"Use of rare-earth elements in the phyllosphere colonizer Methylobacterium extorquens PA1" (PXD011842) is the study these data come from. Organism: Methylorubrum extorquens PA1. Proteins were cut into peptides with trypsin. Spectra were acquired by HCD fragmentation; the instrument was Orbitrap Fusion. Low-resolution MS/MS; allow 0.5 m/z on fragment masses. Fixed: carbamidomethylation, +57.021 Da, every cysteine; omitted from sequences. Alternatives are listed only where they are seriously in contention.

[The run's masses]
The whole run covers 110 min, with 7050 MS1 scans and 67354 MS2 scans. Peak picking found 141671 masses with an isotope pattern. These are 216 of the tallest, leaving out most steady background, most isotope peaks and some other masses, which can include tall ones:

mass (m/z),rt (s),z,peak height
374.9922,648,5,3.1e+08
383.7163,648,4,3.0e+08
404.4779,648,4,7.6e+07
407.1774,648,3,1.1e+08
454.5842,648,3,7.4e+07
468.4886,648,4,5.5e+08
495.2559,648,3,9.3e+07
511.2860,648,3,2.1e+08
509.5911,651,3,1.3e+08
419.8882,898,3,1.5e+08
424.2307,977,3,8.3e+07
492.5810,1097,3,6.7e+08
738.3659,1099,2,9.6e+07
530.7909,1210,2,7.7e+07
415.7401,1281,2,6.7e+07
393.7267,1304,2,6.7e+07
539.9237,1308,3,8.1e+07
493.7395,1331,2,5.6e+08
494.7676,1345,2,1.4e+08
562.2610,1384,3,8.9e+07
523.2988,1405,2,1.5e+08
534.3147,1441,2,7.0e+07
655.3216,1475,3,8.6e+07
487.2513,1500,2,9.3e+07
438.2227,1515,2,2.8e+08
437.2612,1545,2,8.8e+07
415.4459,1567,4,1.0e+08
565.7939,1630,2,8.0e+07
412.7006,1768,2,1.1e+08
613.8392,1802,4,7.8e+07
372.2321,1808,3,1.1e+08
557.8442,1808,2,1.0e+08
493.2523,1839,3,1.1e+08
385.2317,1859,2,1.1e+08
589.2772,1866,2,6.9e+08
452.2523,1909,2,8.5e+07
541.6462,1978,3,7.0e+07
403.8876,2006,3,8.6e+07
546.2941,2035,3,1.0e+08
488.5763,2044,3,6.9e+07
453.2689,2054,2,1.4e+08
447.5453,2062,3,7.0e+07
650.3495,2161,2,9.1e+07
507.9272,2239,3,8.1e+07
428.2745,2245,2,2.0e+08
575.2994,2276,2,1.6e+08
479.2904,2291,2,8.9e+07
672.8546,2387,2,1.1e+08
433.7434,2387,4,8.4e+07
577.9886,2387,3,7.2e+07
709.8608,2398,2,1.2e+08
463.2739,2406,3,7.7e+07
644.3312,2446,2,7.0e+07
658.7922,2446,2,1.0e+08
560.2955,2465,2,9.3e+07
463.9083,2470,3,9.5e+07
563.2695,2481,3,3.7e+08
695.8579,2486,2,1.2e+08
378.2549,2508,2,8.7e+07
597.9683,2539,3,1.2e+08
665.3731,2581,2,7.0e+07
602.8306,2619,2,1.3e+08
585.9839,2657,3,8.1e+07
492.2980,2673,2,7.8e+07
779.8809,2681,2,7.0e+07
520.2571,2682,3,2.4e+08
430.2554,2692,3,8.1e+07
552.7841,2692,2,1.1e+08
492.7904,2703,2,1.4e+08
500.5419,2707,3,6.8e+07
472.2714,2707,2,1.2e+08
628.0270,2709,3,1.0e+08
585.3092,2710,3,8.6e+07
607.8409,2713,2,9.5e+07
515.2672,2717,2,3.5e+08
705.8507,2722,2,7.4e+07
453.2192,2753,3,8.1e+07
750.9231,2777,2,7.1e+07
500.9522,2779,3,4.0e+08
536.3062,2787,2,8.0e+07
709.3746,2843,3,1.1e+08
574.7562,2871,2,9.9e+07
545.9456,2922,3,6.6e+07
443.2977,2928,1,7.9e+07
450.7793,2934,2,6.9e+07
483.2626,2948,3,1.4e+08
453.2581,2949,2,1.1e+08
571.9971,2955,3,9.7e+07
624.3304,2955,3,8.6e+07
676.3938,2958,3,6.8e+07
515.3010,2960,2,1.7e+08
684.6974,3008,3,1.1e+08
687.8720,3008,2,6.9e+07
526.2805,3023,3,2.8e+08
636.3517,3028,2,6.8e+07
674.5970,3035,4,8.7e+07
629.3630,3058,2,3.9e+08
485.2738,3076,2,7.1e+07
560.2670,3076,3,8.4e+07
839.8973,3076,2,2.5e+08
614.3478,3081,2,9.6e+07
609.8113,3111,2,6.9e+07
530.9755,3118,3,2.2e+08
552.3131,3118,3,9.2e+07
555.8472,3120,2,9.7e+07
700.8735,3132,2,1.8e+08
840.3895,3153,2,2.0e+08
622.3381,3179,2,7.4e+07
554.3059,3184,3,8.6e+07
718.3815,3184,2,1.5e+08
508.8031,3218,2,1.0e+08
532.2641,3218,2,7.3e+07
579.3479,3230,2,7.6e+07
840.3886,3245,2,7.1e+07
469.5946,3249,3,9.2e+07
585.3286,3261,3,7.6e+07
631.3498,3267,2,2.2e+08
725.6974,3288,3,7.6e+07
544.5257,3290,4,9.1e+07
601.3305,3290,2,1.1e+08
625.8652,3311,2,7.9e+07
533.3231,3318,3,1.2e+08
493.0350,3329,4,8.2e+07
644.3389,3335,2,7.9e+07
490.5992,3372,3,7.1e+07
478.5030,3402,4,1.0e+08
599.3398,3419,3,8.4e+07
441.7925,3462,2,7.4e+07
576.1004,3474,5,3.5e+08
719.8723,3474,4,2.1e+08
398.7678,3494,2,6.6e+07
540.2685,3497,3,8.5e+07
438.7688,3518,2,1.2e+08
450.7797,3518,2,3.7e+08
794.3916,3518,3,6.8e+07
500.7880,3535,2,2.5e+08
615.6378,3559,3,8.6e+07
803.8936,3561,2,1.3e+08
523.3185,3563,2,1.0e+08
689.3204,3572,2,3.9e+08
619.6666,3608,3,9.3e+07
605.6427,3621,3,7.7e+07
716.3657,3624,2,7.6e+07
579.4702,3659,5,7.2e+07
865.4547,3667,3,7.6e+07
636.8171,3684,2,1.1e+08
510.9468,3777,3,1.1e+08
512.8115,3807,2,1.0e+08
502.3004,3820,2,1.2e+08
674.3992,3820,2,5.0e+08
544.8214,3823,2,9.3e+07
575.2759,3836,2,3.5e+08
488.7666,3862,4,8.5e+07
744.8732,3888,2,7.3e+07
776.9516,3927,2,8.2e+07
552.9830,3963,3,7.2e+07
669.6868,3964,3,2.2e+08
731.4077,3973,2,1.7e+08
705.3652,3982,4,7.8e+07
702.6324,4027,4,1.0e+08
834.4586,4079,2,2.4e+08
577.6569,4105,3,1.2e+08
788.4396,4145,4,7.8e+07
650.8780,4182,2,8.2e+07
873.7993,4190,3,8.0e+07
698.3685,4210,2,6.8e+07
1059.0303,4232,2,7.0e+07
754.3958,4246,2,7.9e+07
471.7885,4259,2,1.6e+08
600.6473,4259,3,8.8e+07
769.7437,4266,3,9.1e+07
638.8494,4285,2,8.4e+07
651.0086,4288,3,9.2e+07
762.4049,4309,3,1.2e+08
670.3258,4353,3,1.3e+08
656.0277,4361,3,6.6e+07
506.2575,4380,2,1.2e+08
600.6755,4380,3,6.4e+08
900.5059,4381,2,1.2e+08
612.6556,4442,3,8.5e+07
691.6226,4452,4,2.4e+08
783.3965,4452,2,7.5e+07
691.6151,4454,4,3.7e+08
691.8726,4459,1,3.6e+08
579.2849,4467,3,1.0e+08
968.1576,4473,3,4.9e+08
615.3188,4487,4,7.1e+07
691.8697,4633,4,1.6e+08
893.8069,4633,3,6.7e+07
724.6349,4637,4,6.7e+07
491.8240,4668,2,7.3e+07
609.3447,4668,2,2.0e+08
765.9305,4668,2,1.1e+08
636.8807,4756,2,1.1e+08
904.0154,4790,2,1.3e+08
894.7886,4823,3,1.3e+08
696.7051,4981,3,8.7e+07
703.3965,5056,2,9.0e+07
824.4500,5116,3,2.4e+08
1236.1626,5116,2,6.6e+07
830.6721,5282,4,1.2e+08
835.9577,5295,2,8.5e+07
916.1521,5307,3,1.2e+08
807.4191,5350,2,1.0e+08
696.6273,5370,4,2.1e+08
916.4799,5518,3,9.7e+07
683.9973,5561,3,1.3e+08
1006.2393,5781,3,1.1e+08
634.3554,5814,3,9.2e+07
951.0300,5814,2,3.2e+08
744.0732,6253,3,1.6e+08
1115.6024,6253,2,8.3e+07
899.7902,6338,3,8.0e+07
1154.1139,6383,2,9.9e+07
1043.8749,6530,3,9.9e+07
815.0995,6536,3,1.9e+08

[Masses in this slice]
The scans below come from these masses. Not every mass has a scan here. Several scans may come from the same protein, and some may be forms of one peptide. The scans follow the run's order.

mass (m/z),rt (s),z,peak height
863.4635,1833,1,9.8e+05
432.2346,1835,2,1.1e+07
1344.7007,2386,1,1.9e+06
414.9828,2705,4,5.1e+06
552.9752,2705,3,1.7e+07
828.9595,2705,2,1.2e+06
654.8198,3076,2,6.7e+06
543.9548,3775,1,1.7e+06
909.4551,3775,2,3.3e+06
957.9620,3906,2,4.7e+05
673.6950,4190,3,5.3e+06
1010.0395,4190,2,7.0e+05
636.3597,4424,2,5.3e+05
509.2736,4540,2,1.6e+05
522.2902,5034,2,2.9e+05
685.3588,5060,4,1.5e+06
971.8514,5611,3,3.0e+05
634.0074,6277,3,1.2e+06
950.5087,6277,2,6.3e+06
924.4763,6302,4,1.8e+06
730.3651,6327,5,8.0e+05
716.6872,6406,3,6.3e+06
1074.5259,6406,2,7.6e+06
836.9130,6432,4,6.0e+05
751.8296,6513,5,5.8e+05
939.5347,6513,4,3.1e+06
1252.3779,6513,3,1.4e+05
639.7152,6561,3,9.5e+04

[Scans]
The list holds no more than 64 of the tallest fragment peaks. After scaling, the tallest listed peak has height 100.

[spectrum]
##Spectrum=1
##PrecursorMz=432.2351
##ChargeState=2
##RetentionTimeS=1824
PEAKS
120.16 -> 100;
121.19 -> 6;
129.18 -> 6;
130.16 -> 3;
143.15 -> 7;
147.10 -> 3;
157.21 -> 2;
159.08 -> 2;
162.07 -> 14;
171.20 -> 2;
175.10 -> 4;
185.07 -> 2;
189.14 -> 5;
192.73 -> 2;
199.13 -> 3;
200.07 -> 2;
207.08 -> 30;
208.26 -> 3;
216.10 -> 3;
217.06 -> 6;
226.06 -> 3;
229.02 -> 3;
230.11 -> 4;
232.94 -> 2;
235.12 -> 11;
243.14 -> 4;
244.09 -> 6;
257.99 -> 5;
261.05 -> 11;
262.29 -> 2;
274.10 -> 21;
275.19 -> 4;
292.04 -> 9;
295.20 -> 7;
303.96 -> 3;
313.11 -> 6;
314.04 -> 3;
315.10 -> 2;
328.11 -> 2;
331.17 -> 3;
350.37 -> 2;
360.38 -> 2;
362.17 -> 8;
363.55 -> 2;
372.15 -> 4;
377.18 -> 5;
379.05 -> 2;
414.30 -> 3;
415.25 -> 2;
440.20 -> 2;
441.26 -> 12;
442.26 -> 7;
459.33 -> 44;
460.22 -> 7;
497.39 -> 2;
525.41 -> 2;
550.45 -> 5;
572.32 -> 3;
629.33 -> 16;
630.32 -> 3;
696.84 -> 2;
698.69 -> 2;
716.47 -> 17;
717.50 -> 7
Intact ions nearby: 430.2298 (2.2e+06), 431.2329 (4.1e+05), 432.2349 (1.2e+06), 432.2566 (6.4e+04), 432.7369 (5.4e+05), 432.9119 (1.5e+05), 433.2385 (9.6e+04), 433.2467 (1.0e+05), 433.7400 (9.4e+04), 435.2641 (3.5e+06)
Fragment matches:
147.10,y1 +K
261.05,y2 +N
362.17,y3 +T
459.33,y4 +P
572.32,y5 +L
629.33,y6 +G
716.47,y7 +S
235.12,b2 +FS
292.04,b3 +G
129.18,y1-H2O
243.14,y2-H2O
244.09,y2-NH3
441.26,y4-H2O
217.06,b2-H2O
274.10,b3-H2O
207.08,a2
460.22,y4 13C
630.32,y6 13C
Best candidate: FSGLPTNK
Confidence: very high
Protein: Malate dehydrogenase (mdh, A9W386, Methylorubrum extorquens)

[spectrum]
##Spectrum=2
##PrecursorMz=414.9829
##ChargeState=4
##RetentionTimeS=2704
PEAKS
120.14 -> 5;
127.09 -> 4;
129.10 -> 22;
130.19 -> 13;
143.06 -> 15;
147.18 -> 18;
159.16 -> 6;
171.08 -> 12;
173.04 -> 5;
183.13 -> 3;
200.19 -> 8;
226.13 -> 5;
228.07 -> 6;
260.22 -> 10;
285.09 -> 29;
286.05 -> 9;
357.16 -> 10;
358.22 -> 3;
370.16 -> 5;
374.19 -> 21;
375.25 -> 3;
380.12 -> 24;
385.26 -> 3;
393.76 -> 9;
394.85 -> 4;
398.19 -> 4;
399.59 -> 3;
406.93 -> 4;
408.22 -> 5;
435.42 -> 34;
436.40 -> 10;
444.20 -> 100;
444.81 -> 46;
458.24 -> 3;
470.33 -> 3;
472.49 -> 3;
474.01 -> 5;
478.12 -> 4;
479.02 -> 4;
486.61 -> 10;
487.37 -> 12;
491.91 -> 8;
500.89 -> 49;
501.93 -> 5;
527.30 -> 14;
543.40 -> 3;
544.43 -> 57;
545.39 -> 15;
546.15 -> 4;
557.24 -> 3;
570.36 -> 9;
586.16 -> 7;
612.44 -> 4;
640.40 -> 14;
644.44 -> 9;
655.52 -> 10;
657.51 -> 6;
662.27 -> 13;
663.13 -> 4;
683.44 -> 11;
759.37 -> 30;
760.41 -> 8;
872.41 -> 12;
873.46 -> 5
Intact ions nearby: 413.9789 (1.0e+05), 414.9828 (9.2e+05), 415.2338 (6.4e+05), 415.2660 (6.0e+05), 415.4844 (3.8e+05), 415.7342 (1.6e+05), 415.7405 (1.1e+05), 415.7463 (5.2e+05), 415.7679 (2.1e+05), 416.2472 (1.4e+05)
Fragment matches:
147.18,y1 +K
260.22,y2 +L
374.19,y3 +N
487.37,y4 +I
544.43,y5 +G
226.13,b2 +KP
444.20,b8++
557.24,b10++ +LI
129.10,y1-H2O
357.16,y3-NH3
470.33,y4-NH3
527.30,y5-NH3
435.42,b8-H2O++
500.89,b9++ or y9++
640.40,b6-NH3 or y6-NH3
358.22,y3-NH3 13C
375.25,y3 13C
545.39,y5 13C
Best candidate: KPGMSRDDLIGINLK
Confidence: very high
Protein: Malate dehydrogenase (mdh, A9W386, Methylorubrum extorquens)

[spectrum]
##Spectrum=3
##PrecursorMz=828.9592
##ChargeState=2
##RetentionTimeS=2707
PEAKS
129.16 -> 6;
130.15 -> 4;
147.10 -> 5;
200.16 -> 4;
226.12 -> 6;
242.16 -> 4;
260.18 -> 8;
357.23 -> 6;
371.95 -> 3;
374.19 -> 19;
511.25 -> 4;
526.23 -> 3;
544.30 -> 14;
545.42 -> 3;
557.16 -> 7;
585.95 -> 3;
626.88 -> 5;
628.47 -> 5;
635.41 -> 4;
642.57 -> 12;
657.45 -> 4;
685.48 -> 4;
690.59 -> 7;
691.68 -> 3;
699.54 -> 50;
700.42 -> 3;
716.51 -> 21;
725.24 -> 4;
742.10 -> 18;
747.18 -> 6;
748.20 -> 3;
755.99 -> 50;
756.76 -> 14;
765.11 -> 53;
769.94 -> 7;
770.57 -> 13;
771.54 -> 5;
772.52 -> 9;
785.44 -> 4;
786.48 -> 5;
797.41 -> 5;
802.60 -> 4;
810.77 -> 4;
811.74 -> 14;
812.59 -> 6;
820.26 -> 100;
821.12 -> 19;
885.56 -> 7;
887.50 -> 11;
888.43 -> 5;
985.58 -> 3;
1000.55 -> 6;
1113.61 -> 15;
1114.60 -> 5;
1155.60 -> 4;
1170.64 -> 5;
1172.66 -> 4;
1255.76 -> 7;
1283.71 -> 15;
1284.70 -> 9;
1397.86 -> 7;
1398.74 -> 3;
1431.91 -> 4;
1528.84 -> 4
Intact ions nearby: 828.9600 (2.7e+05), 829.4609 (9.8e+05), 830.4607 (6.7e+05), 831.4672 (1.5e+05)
The same neutral mass as scan 2, in a different charge state and at about the same time. The peaks in common include scan 2's b2, y1, y2, y3 and y5.
Fragment matches:
147.10,y1 +K
260.18,y2 +L
374.19,y3 +N
544.30,y5 +GI
770.57,y7 +LI
885.56,y8 +D
1431.91,y13
716.51,y13++
1528.84,y14 +P
765.11,y14++
226.12,b2 +KP
772.52,b7
887.50,b8 +D
1113.61,b10 +LI
1170.64,b11 +G
1283.71,b12 +I
642.57,b12++
1397.86,b13 +N
699.54,b13++
129.16,y1-H2O
242.16,y2-H2O
357.23,y3-NH3
1255.76,a12
755.99,b14++ or y14-H2O++
820.26,precursor-H2O++
545.42,y5 13C
771.54,y7 13C
888.43,b8 13C
1114.60,b10 13C
1284.70,b12 13C
1398.74,b13 13C
Best candidate: KPGMSRDDLIGINLK
Confidence: very high
Protein: Malate dehydrogenase (mdh, A9W386, Methylorubrum extorquens)

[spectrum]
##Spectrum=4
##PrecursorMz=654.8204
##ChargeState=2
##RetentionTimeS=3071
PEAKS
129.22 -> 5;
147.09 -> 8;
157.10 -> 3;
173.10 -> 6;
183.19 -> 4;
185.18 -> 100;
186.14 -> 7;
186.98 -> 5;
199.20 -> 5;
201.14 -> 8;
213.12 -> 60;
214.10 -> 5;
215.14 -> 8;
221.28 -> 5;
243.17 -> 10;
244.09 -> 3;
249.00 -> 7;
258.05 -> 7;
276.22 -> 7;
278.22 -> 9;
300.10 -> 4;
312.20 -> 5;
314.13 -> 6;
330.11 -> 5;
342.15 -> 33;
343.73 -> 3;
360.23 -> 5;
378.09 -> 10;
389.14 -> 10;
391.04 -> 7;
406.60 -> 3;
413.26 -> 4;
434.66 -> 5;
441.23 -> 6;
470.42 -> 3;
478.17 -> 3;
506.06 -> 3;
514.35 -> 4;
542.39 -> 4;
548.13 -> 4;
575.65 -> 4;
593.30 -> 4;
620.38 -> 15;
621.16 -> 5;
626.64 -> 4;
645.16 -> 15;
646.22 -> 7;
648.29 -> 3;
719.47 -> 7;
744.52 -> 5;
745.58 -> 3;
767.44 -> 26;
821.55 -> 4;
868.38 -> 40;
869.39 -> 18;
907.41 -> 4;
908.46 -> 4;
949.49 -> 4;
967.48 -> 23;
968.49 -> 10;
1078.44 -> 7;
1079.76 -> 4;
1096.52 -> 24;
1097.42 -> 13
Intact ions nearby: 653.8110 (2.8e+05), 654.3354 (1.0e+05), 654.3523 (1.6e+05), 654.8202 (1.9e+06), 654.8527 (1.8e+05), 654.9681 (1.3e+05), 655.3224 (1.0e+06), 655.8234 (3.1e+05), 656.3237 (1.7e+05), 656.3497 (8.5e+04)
Fragment matches:
147.09,y1 +K
276.22,y2 +E
391.04,y3 +D
506.06,y4 +D
620.38,y5 +N
767.44,y6 +F
868.38,y7 +T
967.48,y8 +V
1096.52,y9 +E
213.12,b2 +VL
342.15,b3 +E
441.23,b4 +V
542.39,b5 +T
129.22,y1-H2O
949.49,y8-H2O
1078.44,y9-H2O
185.18,a2
314.13,a3
413.26,a4
514.35,a5
869.39,y7 13C
968.49,y8 13C
1097.42,y9 13C
Best candidate: VLEVTFNDDEK
Confidence: very high
Protein: Malate dehydrogenase (mdh, A9W386, Methylorubrum extorquens)

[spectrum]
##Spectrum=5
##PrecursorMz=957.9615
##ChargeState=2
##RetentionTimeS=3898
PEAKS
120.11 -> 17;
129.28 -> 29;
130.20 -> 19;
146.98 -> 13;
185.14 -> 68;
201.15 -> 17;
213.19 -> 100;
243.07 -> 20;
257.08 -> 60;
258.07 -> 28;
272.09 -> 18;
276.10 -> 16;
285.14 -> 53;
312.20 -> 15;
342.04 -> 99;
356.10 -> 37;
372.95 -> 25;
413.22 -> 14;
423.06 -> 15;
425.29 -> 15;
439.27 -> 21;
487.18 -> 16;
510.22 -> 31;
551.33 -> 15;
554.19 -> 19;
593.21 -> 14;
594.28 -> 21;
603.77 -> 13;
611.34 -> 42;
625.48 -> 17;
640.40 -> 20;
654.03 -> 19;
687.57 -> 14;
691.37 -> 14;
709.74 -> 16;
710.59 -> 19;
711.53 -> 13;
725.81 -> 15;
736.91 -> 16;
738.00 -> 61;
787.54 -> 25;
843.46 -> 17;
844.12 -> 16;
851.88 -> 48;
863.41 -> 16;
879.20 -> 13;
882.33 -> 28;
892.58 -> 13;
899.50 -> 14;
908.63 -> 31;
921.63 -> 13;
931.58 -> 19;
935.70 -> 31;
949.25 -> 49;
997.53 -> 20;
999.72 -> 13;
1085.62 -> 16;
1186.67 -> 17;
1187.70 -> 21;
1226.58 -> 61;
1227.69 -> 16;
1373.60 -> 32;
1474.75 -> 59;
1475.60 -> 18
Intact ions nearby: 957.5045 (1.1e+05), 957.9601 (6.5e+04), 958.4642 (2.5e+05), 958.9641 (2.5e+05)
Relative to scan 4, this peptide measures about 606.28 Da heavier. Recurring here: scan 4's b2, b3 and y2. Moved by the same mass: that scan's y3 to 997.53 (y8 here), y5 to 1226.58 (y10 here), y6 to 1373.60 (y11 here), y7 to 1474.75 (y12 here).
Fragment matches:
276.10,y2 +EK
554.19,y4 +MF
882.33,y7 +EKA
997.53,y8 +D
1226.58,y10 +ND
1373.60,y11 +F
687.57,y11++
1474.75,y12 +T
738.00,y12++
787.54,y13++ +V
851.88,y14++ +E
908.63,y15++ +L
213.19,b2 +VL
342.04,b3 +E
185.14,a2
413.22,a4
949.25,precursor-H2O++
120.11,imm(F)
1227.69,y10 13C
1475.60,y12 13C
Best candidate: VLEVTFNDDEKAMFEK
Confidence: very high
Protein: Malate dehydrogenase (mdh, A9W386, Methylorubrum extorquens)

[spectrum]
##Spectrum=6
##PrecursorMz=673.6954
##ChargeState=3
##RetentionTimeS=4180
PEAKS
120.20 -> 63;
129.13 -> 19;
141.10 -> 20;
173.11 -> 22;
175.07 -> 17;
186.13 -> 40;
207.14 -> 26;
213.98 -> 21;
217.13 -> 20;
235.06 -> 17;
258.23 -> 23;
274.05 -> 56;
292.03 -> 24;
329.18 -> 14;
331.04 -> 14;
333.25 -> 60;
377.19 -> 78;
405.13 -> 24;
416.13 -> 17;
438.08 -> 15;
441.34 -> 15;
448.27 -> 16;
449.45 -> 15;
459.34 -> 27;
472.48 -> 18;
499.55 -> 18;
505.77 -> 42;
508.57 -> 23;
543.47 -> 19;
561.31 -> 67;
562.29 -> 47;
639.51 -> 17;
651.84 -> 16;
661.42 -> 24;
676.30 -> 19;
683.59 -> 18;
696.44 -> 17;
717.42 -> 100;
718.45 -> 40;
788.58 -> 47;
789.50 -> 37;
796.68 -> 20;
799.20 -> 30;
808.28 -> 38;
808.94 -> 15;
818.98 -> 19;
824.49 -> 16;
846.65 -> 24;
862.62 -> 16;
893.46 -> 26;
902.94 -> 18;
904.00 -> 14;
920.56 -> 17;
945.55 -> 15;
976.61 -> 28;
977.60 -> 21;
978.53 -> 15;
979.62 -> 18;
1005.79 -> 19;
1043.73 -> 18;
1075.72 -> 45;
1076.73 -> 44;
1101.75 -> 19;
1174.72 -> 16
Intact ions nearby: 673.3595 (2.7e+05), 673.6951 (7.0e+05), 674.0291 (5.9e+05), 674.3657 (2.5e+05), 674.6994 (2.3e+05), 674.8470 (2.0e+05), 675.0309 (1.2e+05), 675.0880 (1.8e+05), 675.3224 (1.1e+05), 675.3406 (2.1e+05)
Fragment matches:
175.07,y1 +R
333.25,y3 +SA
448.27,y4 +D
561.31,y5 +L
331.04,y6++ +V
788.58,y8 +AG
976.61,y10 +GM
1075.72,y11 +V
1174.72,y12 +V
808.28,y16++
893.46,y18++ +GL
235.06,b2 +FS
292.03,b3 +G
405.13,b4 +L
1043.73,b10
217.13,b2-H2O
207.14,a2
651.84,y13++ or b13++
717.42,y7 or b7
120.20,imm(F)
977.60,y10 13C
Best candidate: FSGLPTNKVVGMAGVLDSAR
Confidence: very high
Protein: Malate dehydrogenase (mdh, A9W386, Methylorubrum extorquens)

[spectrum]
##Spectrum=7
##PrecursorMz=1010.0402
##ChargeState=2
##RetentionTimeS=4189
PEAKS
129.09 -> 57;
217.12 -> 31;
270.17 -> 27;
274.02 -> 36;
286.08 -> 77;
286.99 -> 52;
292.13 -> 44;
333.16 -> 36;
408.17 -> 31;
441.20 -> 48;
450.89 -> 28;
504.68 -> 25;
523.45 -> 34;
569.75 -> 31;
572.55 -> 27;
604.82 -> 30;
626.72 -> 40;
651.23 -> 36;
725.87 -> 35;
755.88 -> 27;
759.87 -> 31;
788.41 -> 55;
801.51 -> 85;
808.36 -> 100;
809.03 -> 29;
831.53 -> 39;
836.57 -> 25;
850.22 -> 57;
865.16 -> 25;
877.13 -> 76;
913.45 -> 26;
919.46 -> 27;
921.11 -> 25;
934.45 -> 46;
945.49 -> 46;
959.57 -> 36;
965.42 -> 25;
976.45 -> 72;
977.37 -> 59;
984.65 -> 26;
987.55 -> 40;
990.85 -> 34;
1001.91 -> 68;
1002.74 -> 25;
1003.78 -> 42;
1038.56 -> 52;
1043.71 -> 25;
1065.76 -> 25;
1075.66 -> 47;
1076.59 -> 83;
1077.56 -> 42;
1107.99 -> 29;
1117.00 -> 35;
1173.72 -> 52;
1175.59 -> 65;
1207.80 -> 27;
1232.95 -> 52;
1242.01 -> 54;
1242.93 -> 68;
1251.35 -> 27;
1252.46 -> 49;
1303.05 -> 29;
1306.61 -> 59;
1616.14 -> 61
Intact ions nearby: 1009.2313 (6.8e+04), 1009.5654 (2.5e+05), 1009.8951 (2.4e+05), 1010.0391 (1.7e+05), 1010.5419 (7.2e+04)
The same neutral mass as scan 6, at another charge and at about the same time. The peaks in common include that scan's b3, b10, y3, y8, y10 and y11.
Fragment matches:
333.16,y3 +SAR
788.41,y8
919.46,y9 +M
976.45,y10 +G
1075.66,y11 +V
292.13,b3 +FSG
1043.71,b10
217.12,b2-H2O
274.02,b3-H2O
Best candidate: FSGLPTNKVVGMAGVLDSAR
Confidence: high
Protein: Malate dehydrogenase (mdh, A9W386, Methylorubrum extorquens)

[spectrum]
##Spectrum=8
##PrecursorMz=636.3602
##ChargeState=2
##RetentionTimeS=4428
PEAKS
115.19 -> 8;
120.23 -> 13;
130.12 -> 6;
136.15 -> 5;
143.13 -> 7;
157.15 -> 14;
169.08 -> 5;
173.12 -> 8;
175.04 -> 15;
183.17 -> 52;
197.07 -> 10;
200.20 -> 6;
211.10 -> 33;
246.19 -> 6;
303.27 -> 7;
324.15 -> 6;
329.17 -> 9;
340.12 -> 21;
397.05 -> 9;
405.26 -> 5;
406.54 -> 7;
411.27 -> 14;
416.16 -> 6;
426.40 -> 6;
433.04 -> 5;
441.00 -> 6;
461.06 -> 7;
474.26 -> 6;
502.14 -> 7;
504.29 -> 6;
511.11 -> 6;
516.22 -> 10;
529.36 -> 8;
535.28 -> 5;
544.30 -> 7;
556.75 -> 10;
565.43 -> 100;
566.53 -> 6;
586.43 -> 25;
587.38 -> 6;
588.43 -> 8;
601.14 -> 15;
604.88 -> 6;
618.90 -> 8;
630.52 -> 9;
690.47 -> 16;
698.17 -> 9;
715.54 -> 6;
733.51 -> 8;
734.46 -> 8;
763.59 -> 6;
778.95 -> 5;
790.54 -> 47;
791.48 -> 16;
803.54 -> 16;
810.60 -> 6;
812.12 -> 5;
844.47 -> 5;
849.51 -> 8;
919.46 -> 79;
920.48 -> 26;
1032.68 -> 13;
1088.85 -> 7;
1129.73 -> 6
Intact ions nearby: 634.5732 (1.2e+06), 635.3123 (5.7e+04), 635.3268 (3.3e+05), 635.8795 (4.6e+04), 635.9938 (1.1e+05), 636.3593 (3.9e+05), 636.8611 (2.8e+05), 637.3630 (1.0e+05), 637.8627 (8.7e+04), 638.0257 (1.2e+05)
Fragment matches:
175.04,y1 +R
303.27,y2 +Q
529.36,y4 +LL
586.43,y5 +G
733.51,y6 +F
790.54,y7 +G
919.46,y8 +E
1032.68,y9 +L
1129.73,y10 +P
565.43,y10++
601.14,y11++ +A
143.13,b2 +AA
157.15,y1-H2O
115.19,a2
120.23,imm(F)
587.38,y5 13C
791.48,y7 13C
920.48,y8 13C
Best candidate: AAPLEGFGLLQR
Confidence: very high
Protein: Glucan biosynthesis protein D (BK022_23800, A0A1S1NVQ3, Methylorubrum extorquens)

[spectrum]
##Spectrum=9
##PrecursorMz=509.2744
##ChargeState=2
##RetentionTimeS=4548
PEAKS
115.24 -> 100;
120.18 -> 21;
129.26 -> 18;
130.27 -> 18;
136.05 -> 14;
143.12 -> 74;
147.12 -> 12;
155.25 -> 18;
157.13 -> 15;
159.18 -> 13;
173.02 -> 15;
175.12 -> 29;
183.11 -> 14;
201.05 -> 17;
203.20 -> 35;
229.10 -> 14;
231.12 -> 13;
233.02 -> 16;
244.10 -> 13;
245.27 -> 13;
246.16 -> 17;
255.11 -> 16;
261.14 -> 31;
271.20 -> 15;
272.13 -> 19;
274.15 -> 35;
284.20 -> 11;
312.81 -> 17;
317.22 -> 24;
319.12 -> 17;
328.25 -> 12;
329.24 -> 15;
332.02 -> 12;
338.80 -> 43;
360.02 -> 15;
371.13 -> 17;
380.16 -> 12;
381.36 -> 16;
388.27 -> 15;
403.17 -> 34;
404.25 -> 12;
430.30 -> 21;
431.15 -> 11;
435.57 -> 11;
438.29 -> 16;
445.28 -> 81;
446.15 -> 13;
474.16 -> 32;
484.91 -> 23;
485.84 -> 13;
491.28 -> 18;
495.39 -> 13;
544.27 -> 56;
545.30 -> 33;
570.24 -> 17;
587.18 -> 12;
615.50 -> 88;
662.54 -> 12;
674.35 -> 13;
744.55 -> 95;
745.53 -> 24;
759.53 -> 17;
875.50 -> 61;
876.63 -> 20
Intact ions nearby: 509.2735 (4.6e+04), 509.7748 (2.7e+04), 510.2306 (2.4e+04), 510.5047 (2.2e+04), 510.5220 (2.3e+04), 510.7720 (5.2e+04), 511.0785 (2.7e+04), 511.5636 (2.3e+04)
Fragment matches:
147.12,y1 +K
317.22,y3 +GI
388.27,y4 +A
445.28,y5 +G
544.27,y6 +V
615.50,y7 +A
744.55,y8 +E
875.50,y9 +M
438.29,y9++
143.12,b1 +[+43.0058]-V
274.15,b2 +M
403.17,b3 +E
474.16,b4 +A
115.24,a1
246.16,a2
404.25,b3 13C
446.15,y5 13C
745.53,y8 13C
876.63,y9 13C
Best candidate: [+43.0058]-VMEAVGAGIK
Confidence: high
Protein: Malate dehydrogenase (mdh, A9W386, Methylorubrum extorquens)

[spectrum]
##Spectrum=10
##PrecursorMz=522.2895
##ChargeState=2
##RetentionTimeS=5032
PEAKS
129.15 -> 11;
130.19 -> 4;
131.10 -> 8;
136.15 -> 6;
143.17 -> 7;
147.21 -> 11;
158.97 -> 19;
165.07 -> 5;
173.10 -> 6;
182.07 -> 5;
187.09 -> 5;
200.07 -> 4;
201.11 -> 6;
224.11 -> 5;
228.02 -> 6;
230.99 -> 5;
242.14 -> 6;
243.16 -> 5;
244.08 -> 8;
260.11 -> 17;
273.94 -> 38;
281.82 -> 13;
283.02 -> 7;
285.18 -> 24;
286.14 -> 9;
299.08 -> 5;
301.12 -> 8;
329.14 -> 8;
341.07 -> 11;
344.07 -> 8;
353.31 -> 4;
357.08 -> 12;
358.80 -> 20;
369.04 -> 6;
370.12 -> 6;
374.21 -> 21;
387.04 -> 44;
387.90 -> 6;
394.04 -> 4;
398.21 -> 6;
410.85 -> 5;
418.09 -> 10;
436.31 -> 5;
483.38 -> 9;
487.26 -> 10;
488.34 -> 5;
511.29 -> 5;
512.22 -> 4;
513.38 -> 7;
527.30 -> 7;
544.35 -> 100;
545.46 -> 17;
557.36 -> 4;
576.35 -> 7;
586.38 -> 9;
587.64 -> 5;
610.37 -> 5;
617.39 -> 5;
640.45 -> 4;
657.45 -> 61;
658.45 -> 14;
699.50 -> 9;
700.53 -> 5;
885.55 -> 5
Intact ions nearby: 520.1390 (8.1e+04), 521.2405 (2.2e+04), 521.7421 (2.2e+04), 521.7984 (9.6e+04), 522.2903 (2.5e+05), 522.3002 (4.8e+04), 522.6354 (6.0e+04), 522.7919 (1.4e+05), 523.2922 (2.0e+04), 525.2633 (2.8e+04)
Compared with scan 2, the neutral mass is about 613.34 Da lighter. Shared peaks include scan 2's y1, y2, y3, y4 and y5.
Fragment matches:
147.21,y1 +K
260.11,y2 +L
374.21,y3 +N
487.26,y4 +I
544.35,y5 +G
657.45,y6 +I
885.55,y8 +DL
158.97,b1 +[+43.0058]-D
273.94,b2 +D
387.04,b3 +L
557.36,b5 +IG
129.15,y1-H2O
242.14,y2-H2O
357.08,y3-NH3
527.30,y5-NH3
640.45,y6-NH3
369.04,b3-H2O
131.10,a1
387.90,b3 13C
545.46,y5 13C
658.45,y6 13C
Best candidate: [+43.0058]-DDLIGINLK
Confidence: high
Protein: Malate dehydrogenase (mdh, A9W386, Methylorubrum extorquens)

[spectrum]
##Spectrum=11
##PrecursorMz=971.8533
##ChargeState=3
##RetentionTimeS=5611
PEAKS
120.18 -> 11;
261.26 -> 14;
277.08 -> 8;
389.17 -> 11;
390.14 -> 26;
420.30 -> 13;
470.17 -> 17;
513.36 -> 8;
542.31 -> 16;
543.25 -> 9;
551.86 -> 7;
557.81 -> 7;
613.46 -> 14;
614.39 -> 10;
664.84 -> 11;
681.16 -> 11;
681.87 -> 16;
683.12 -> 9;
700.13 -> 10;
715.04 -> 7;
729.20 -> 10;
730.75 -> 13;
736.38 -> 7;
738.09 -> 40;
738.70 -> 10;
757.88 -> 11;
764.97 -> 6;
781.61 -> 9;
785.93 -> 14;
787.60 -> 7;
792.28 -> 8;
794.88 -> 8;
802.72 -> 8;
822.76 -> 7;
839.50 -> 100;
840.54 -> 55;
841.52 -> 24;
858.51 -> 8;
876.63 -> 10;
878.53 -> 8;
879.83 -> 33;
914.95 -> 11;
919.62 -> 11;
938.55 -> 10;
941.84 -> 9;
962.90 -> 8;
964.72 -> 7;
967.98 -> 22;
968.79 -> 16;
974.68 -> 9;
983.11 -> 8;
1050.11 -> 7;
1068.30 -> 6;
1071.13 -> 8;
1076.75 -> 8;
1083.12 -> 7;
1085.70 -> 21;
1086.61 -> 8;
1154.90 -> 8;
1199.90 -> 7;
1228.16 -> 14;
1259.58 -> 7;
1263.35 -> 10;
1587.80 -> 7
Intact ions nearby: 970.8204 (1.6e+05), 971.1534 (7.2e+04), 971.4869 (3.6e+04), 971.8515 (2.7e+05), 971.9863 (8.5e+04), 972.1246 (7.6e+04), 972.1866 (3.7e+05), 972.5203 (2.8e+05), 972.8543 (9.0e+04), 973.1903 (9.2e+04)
Fragment matches:
542.31,y6
613.46,y7 +A
839.50,y9 +PE
420.30,y9++
938.55,y10 +V
1085.70,y11 +F
261.26,b2 +LF
390.14,b3 +E
681.16,b12++
738.09,b13++ +N
1587.80,b14 +I
794.88,b14++
879.83,b16++ +VA
914.95,b17++ +A
876.63,y18-H2O++
120.18,imm(F)
840.54,y9 13C
Best candidate: LFEIPSRTEATDNIVAAFVPEAPVAAGK
Confidence: high
Protein: Glucan biosynthesis protein D (BK022_23800, A0A1S1NVQ3, Methylorubrum extorquens)

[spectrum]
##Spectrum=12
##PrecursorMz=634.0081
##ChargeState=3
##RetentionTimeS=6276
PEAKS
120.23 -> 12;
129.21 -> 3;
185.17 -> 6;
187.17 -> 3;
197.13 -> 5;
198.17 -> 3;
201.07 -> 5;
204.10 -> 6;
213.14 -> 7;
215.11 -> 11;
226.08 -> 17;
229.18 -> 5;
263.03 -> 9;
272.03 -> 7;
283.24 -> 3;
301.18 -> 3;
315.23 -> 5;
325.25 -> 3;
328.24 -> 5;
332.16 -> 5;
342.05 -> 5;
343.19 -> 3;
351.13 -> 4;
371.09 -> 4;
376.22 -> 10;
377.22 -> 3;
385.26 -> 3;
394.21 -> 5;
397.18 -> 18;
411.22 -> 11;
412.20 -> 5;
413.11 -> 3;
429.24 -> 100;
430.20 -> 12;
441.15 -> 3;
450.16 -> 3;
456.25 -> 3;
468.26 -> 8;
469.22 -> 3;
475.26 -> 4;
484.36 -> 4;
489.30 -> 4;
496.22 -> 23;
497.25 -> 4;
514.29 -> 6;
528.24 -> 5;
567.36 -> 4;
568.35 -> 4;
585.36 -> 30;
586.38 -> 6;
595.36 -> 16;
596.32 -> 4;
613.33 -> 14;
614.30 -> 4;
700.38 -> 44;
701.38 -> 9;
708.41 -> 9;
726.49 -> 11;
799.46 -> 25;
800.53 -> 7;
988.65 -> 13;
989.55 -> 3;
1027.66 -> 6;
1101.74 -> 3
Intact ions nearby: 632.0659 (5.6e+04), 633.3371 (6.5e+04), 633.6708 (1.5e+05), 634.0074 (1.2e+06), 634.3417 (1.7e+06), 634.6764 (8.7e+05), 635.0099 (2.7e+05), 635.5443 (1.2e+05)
Fragment matches:
204.10,y2 +GK
332.16,y3 +Q
429.24,y4 +P
528.24,y5 +V
585.36,y6 +G
700.38,y7 +D
799.46,y8 +V
1027.66,y10 +DI
613.33,b6
726.49,b7 +L
988.65,b9 +FD
1101.74,b10 +I
129.21,y1-H2O
187.17,y2-NH3
315.23,y3-NH3
411.22,y4-H2O
567.36,y6-H2O
568.35,y6-NH3
397.18,b4-H2O
496.22,b5-H2O
595.36,b6-H2O
708.41,b7-H2O
215.11,a2 or y4++
120.23,imm(F)
430.20,y4 13C
497.25,b5-H2O 13C
586.38,y6 13C
596.32,b6-H2O 13C
614.30,b6 13C
701.38,y7 13C
800.53,y8 13C
989.55,b9 13C
Best candidate: ELGDVVLFDIVDGVPQGK
Confidence: very high
Protein: Malate dehydrogenase (mdh, A9W386, Methylorubrum extorquens)

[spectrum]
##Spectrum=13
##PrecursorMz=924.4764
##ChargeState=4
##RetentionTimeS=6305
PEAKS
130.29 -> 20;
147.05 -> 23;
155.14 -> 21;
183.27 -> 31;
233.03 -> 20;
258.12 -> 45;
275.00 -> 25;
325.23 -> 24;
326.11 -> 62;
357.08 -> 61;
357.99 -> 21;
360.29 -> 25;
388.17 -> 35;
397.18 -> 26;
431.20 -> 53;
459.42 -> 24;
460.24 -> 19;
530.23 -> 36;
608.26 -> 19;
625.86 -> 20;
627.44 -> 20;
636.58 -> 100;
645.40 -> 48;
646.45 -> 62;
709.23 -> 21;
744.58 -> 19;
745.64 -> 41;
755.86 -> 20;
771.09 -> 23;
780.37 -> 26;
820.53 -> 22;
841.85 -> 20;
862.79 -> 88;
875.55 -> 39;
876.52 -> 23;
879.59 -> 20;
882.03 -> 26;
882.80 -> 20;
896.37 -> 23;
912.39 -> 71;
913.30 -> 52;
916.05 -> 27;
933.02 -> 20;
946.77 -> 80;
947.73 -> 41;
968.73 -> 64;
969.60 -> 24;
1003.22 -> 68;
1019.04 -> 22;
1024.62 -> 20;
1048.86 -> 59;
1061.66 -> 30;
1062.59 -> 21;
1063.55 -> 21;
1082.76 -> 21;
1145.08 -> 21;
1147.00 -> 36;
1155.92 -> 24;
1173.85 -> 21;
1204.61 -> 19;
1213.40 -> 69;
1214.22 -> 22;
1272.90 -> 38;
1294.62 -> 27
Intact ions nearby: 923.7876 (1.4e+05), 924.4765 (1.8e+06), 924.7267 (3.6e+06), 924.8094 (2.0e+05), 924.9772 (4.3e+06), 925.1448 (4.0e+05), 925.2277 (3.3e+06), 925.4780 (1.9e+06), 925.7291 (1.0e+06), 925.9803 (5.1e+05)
Fragment matches:
147.05,y1 +K
275.00,y2 +Q
388.17,y3 +L
459.42,y4 +A
645.40,y5 +W
744.58,y6 +V
875.55,y7 +M
946.77,y8 +A
1061.66,y9 +D
636.58,y11++ +PL
360.29,b3 +VME
431.20,b4 +A
530.23,b5 +V
862.79,b17++
912.39,b18++ +V
968.73,b19++ +I
646.45,b19+++
1048.86,b20++ +C
771.09,b22+++ +IT
1204.61,b12-H2O
1155.92,b22++ or y32+++
876.52,y7 13C
947.73,y8 13C
1062.59,y9 13C
Best candidate: VMEAVGAGIKEHAPDAFVICITNPLDAMVWALQK
Confidence: very high
Protein: Malate dehydrogenase (mdh, A9W386, Methylorubrum extorquens)

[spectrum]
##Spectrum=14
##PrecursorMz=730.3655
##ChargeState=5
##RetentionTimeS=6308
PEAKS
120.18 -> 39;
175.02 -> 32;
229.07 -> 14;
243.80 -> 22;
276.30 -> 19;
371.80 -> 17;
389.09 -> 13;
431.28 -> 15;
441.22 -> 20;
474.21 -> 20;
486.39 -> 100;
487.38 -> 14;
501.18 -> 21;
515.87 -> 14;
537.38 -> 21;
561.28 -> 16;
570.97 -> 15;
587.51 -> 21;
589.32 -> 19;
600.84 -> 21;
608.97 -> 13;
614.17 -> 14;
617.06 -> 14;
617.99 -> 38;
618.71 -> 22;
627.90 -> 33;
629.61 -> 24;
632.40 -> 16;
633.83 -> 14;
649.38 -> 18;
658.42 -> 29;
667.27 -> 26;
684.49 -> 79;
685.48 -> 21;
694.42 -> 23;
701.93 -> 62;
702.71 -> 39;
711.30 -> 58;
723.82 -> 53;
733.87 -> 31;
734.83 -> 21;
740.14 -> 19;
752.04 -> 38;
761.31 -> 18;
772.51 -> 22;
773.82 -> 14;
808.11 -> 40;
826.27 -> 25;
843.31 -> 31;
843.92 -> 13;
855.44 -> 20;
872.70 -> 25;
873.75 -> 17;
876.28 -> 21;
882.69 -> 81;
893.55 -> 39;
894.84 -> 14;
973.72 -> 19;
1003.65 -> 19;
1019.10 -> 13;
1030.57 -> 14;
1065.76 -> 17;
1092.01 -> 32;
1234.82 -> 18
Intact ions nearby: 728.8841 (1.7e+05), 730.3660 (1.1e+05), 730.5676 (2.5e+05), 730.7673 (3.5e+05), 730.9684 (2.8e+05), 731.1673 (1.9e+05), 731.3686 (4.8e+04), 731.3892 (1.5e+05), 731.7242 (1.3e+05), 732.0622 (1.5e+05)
Fragment matches:
175.02,y1 +R
276.30,y2 +T
389.09,y3 +L
486.39,y4 +P
243.80,y4++
1003.65,y9
570.97,y10++ +H
627.90,y12++ +GG
733.87,y14++ +VL
843.31,y16++ +AF
893.55,y17++ +T
441.22,b3 +FRH
772.51,b6 +FLA
1030.57,b8 +EE
515.87,b8++
589.32,b9++ +F
1234.82,b10 +G
617.99,b10++
711.30,b12++ +VS
1092.01,b19++
761.31,b20+++ +V
973.72,b17-H2O++
684.49,y13++ or b5-NH3
882.69,b15++ or b24+++
120.18,imm(F)
487.38,y4 13C
Best candidate: FRHFLAEEFGVSVEDVTAFVLGGHGDDMVPLTR
Confidence: very high
Protein: Malate dehydrogenase (mdh, A9W386, Methylorubrum extorquens)

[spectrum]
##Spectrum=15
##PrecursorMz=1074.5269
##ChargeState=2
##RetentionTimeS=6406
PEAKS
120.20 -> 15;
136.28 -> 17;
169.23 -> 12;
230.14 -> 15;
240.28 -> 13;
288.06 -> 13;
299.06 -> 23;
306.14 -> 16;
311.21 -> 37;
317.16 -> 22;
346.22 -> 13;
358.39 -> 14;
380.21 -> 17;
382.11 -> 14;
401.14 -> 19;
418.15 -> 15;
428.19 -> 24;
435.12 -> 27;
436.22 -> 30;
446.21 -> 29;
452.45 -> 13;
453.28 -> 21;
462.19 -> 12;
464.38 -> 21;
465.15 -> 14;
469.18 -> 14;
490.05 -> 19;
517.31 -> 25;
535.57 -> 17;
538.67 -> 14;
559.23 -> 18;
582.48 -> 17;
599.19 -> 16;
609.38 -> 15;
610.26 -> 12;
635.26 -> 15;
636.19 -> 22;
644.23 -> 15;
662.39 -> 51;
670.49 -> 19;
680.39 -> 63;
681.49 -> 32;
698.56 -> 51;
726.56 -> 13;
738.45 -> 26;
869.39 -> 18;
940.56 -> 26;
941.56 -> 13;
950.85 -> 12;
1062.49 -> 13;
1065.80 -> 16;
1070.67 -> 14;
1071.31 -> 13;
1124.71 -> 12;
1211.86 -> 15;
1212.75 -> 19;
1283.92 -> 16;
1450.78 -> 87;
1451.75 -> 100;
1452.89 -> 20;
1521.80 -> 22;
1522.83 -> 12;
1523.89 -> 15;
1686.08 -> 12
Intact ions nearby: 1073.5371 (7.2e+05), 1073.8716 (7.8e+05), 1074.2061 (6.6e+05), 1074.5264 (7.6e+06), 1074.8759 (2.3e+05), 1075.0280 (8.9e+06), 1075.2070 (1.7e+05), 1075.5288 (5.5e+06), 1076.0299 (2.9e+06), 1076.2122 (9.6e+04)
Fragment matches:
738.45,y6
869.39,y7 +M
940.56,y8 +A
1124.71,y10 +AI
1450.78,y14
1521.80,y15 +A
317.16,b4
464.38,b5 +F
698.56,b7 +YA
446.21,b5-H2O
609.38,b6-H2O
680.39,b7-H2O
436.22,a5
1065.80,precursor-H2O++
120.20,imm(F)
136.28,imm(Y)
681.49,b7-H2O 13C
941.56,y8 13C
1522.83,y15 13C
Best candidate: TGSAFYAPAASAIAMAESYLR
Confidence: very high
Protein: Malate dehydrogenase (mdh, A9W386, Methylorubrum extorquens)

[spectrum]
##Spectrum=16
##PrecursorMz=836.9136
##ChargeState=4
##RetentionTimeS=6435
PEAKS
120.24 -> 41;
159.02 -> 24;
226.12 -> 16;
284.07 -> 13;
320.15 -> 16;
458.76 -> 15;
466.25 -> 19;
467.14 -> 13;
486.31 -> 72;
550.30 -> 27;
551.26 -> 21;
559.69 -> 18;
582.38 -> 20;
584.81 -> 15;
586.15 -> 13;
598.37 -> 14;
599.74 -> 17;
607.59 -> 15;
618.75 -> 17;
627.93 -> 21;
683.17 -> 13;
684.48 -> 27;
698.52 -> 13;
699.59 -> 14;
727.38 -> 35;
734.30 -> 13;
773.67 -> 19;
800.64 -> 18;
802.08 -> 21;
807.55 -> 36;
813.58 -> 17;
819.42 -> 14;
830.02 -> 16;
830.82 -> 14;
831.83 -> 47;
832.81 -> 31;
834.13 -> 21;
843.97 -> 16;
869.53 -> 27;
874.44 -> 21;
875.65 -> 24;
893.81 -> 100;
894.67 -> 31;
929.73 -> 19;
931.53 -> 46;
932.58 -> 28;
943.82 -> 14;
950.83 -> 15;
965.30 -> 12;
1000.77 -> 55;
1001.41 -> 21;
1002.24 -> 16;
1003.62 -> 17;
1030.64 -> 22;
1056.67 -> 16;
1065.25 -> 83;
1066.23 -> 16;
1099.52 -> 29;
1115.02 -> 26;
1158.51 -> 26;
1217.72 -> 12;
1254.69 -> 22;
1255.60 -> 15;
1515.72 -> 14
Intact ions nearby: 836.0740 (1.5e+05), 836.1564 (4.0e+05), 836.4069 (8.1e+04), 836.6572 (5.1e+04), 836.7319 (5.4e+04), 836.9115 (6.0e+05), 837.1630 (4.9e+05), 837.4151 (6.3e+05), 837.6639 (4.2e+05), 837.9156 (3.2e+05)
Relative to scan 14, the neutral mass is about 303.17 Da lighter. Shared peaks include scan 14's y4, y9, y12++, y14++ and y17++. Moved by the same mass, divided by the ion's charge: scan 14's b8 to 727.38 (b6 here), b10 to 931.53 (b8 here), b10++ to 466.25 (b8++ here), b12++ to 559.69 (b10++ here).
Fragment matches:
486.31,y4
1003.62,y9
1254.69,y12 +GGH
627.93,y12++
684.48,y13++ +L
734.30,y14++ +V
807.55,y15++ +F
893.81,y17++ +TA
1000.77,y19++ +DV
1065.25,y20++ +E
1115.02,y21++ +V
1158.51,y22++ +S
598.37,b5
727.38,b6 +E
874.44,b7 +F
931.53,b8 +G
466.25,b8++
1030.64,b9 +V
559.69,b10++ +S
800.64,b23+++
698.52,y6-H2O
813.58,y7-H2O
834.13,y16-H2O++
1099.52,b10-H2O
120.24,imm(F)
932.58,b8 13C
1255.60,y12 13C
Best candidate: HFLAEEFGVSVEDVTAFVLGGHGDDMVPLTR
Confidence: very high
Protein: Malate dehydrogenase (mdh, A9W386, Methylorubrum extorquens)

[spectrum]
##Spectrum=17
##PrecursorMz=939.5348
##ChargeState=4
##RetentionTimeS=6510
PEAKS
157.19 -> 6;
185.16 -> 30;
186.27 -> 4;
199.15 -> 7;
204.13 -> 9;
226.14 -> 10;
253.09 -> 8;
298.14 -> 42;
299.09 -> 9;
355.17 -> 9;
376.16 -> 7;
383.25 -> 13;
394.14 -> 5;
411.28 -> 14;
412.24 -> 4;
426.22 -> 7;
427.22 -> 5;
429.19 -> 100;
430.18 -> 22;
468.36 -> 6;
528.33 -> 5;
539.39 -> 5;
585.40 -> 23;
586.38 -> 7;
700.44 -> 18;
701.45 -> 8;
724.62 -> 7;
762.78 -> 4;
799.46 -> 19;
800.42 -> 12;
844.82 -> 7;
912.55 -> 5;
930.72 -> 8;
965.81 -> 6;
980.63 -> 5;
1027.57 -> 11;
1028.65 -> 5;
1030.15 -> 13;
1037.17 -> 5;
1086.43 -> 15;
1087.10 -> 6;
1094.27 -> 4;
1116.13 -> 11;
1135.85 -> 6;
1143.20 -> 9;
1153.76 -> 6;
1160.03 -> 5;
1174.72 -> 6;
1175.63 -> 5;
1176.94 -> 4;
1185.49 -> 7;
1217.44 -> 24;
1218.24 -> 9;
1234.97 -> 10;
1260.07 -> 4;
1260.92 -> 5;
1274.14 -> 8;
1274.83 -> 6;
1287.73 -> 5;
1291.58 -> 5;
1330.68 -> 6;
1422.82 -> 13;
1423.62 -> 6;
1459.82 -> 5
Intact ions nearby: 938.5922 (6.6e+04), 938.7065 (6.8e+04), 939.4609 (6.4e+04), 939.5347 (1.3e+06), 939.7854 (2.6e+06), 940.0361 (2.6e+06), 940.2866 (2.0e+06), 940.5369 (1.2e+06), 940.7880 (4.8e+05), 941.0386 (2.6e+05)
Relative to scan 12, this peptide measures about 1855.11 Da heavier. Shared peaks include scan 12's y2, y4, y5, y6, y7, y8 and y10.
Fragment matches:
204.13,y2 +GK
429.19,y4 +PQ
528.33,y5 +V
585.40,y6 +G
700.44,y7 +D
799.46,y8 +V
912.55,y9 +I
1027.57,y10 +D
1174.72,y11 +F
1287.73,y12 +L
1459.82,y29++
185.16,b2 +IA
298.14,b3 +L
411.28,b4 +I
468.36,b5 +G
539.39,b6 +A
1135.85,b24++
1234.97,b26++ +VV
1291.58,b27++ +L
157.19,a2
383.25,a4
430.18,y4 13C
586.38,y6 13C
701.45,y7 13C
800.42,y8 13C
1028.65,y10 13C
1175.63,y11 13C
Best candidate: IALIGAGQIGGTLAHLAGLKELGDVVLFDIVDGVPQGK
Confidence: very high
Protein: Malate dehydrogenase (mdh, A9W386, Methylorubrum extorquens)

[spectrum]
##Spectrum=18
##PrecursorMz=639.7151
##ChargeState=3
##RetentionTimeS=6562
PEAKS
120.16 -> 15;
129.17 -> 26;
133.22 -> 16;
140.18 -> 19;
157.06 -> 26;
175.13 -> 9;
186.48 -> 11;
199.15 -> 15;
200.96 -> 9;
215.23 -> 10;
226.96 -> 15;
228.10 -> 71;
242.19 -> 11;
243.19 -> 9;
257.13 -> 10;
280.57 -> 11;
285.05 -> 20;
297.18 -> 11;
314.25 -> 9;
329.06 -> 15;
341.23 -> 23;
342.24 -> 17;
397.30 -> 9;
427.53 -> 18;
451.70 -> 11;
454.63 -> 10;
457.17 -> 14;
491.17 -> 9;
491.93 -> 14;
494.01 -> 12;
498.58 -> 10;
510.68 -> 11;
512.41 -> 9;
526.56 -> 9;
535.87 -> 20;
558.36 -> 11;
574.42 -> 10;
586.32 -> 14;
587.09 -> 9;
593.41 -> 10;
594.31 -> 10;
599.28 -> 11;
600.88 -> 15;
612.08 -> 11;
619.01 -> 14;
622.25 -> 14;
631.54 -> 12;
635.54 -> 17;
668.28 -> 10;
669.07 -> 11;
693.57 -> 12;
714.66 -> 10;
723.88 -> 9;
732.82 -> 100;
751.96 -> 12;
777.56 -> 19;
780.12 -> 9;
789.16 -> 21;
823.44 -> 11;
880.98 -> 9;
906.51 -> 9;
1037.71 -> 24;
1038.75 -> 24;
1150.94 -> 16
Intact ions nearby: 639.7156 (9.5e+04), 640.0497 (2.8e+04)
Fragment matches:
1037.71,y11
732.82,y16++
789.16,y17++ +I
880.98,y19++ +AL
157.06,b1 +[+43.0058]-I
228.10,b2 +A
341.23,b3 +L
242.19,y2-H2O
906.51,y9-NH3
129.17,a1 or y1-H2O
Best candidate: [+43.0058]-IALIGAGQIGGTLAHLAGLK
Confidence: low
Protein: Malate dehydrogenase (mdh, A9W386, Methylorubrum extorquens), if the peptide is right

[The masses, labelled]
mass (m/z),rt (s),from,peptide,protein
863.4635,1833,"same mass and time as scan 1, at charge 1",FSGLPTNK,mdh
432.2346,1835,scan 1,FSGLPTNK,mdh
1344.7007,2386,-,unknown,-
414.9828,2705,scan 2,KPGMSRDDLIGINLK,mdh
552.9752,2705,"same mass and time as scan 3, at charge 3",KPGMSRDDLIGINLK,mdh
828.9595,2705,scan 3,KPGMSRDDLIGINLK,mdh
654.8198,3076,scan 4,VLEVTFNDDEK,mdh
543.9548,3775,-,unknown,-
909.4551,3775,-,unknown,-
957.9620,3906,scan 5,VLEVTFNDDEKAMFEK,mdh
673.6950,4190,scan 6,FSGLPTNKVVGMAGVLDSAR,mdh
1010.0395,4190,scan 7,FSGLPTNKVVGMAGVLDSAR,mdh
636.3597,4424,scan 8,AAPLEGFGLLQR,Glucan biosynthesis protein D (A0A1S1NVQ3)
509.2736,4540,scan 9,[+43.0058]-VMEAVGAGIK,mdh
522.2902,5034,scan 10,[+43.0058]-DDLIGINLK,mdh
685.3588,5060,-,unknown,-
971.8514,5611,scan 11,LFEIPSRTEATDNIVAAFVPEAPVAAGK,Glucan biosynthesis protein D (A0A1S1NVQ3)
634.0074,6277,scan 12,ELGDVVLFDIVDGVPQGK,mdh
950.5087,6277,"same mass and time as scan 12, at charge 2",ELGDVVLFDIVDGVPQGK,mdh
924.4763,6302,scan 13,VMEAVGAGIKEHAPDAFVICITNPLDAMVWALQK,mdh
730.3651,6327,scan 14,FRHFLAEEFGVSVEDVTAFVLGGHGDDMVPLTR,mdh
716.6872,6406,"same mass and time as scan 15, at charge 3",TGSAFYAPAASAIAMAESYLR,mdh
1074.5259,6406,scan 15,TGSAFYAPAASAIAMAESYLR,mdh
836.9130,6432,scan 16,HFLAEEFGVSVEDVTAFVLGGHGDDMVPLTR,mdh
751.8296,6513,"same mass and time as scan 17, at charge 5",IALIGAGQIGGTLAHLAGLKELGDVVLFDIVDGVPQGK,mdh
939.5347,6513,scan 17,IALIGAGQIGGTLAHLAGLKELGDVVLFDIVDGVPQGK,mdh
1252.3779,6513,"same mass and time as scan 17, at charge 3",IALIGAGQIGGTLAHLAGLKELGDVVLFDIVDGVPQGK,mdh
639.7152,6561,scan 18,[+43.0058]-IALIGAGQIGGTLAHLAGLK (only a guess),"mdh, if the peptide is right"

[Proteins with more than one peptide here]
- Scans 1, 2, 3, 4, 5, 6, 7, 9, 10, 12, 13, 14, 15, 16 and 17: 13 peptides of Malate dehydrogenase (mdh, A9W386, Methylorubrum extorquens). These scans cover residues 6-43, 84-185, 228-248 and 285-300 of its 320 residues. Scan 18 may belong here too.
- Scans 8 and 11: 2 peptides of Glucan biosynthesis protein D (BK022_23800, A0A1S1NVQ3, Methylorubrum extorquens). These scans cover residues 355-366 and 401-428 of its 558 residues.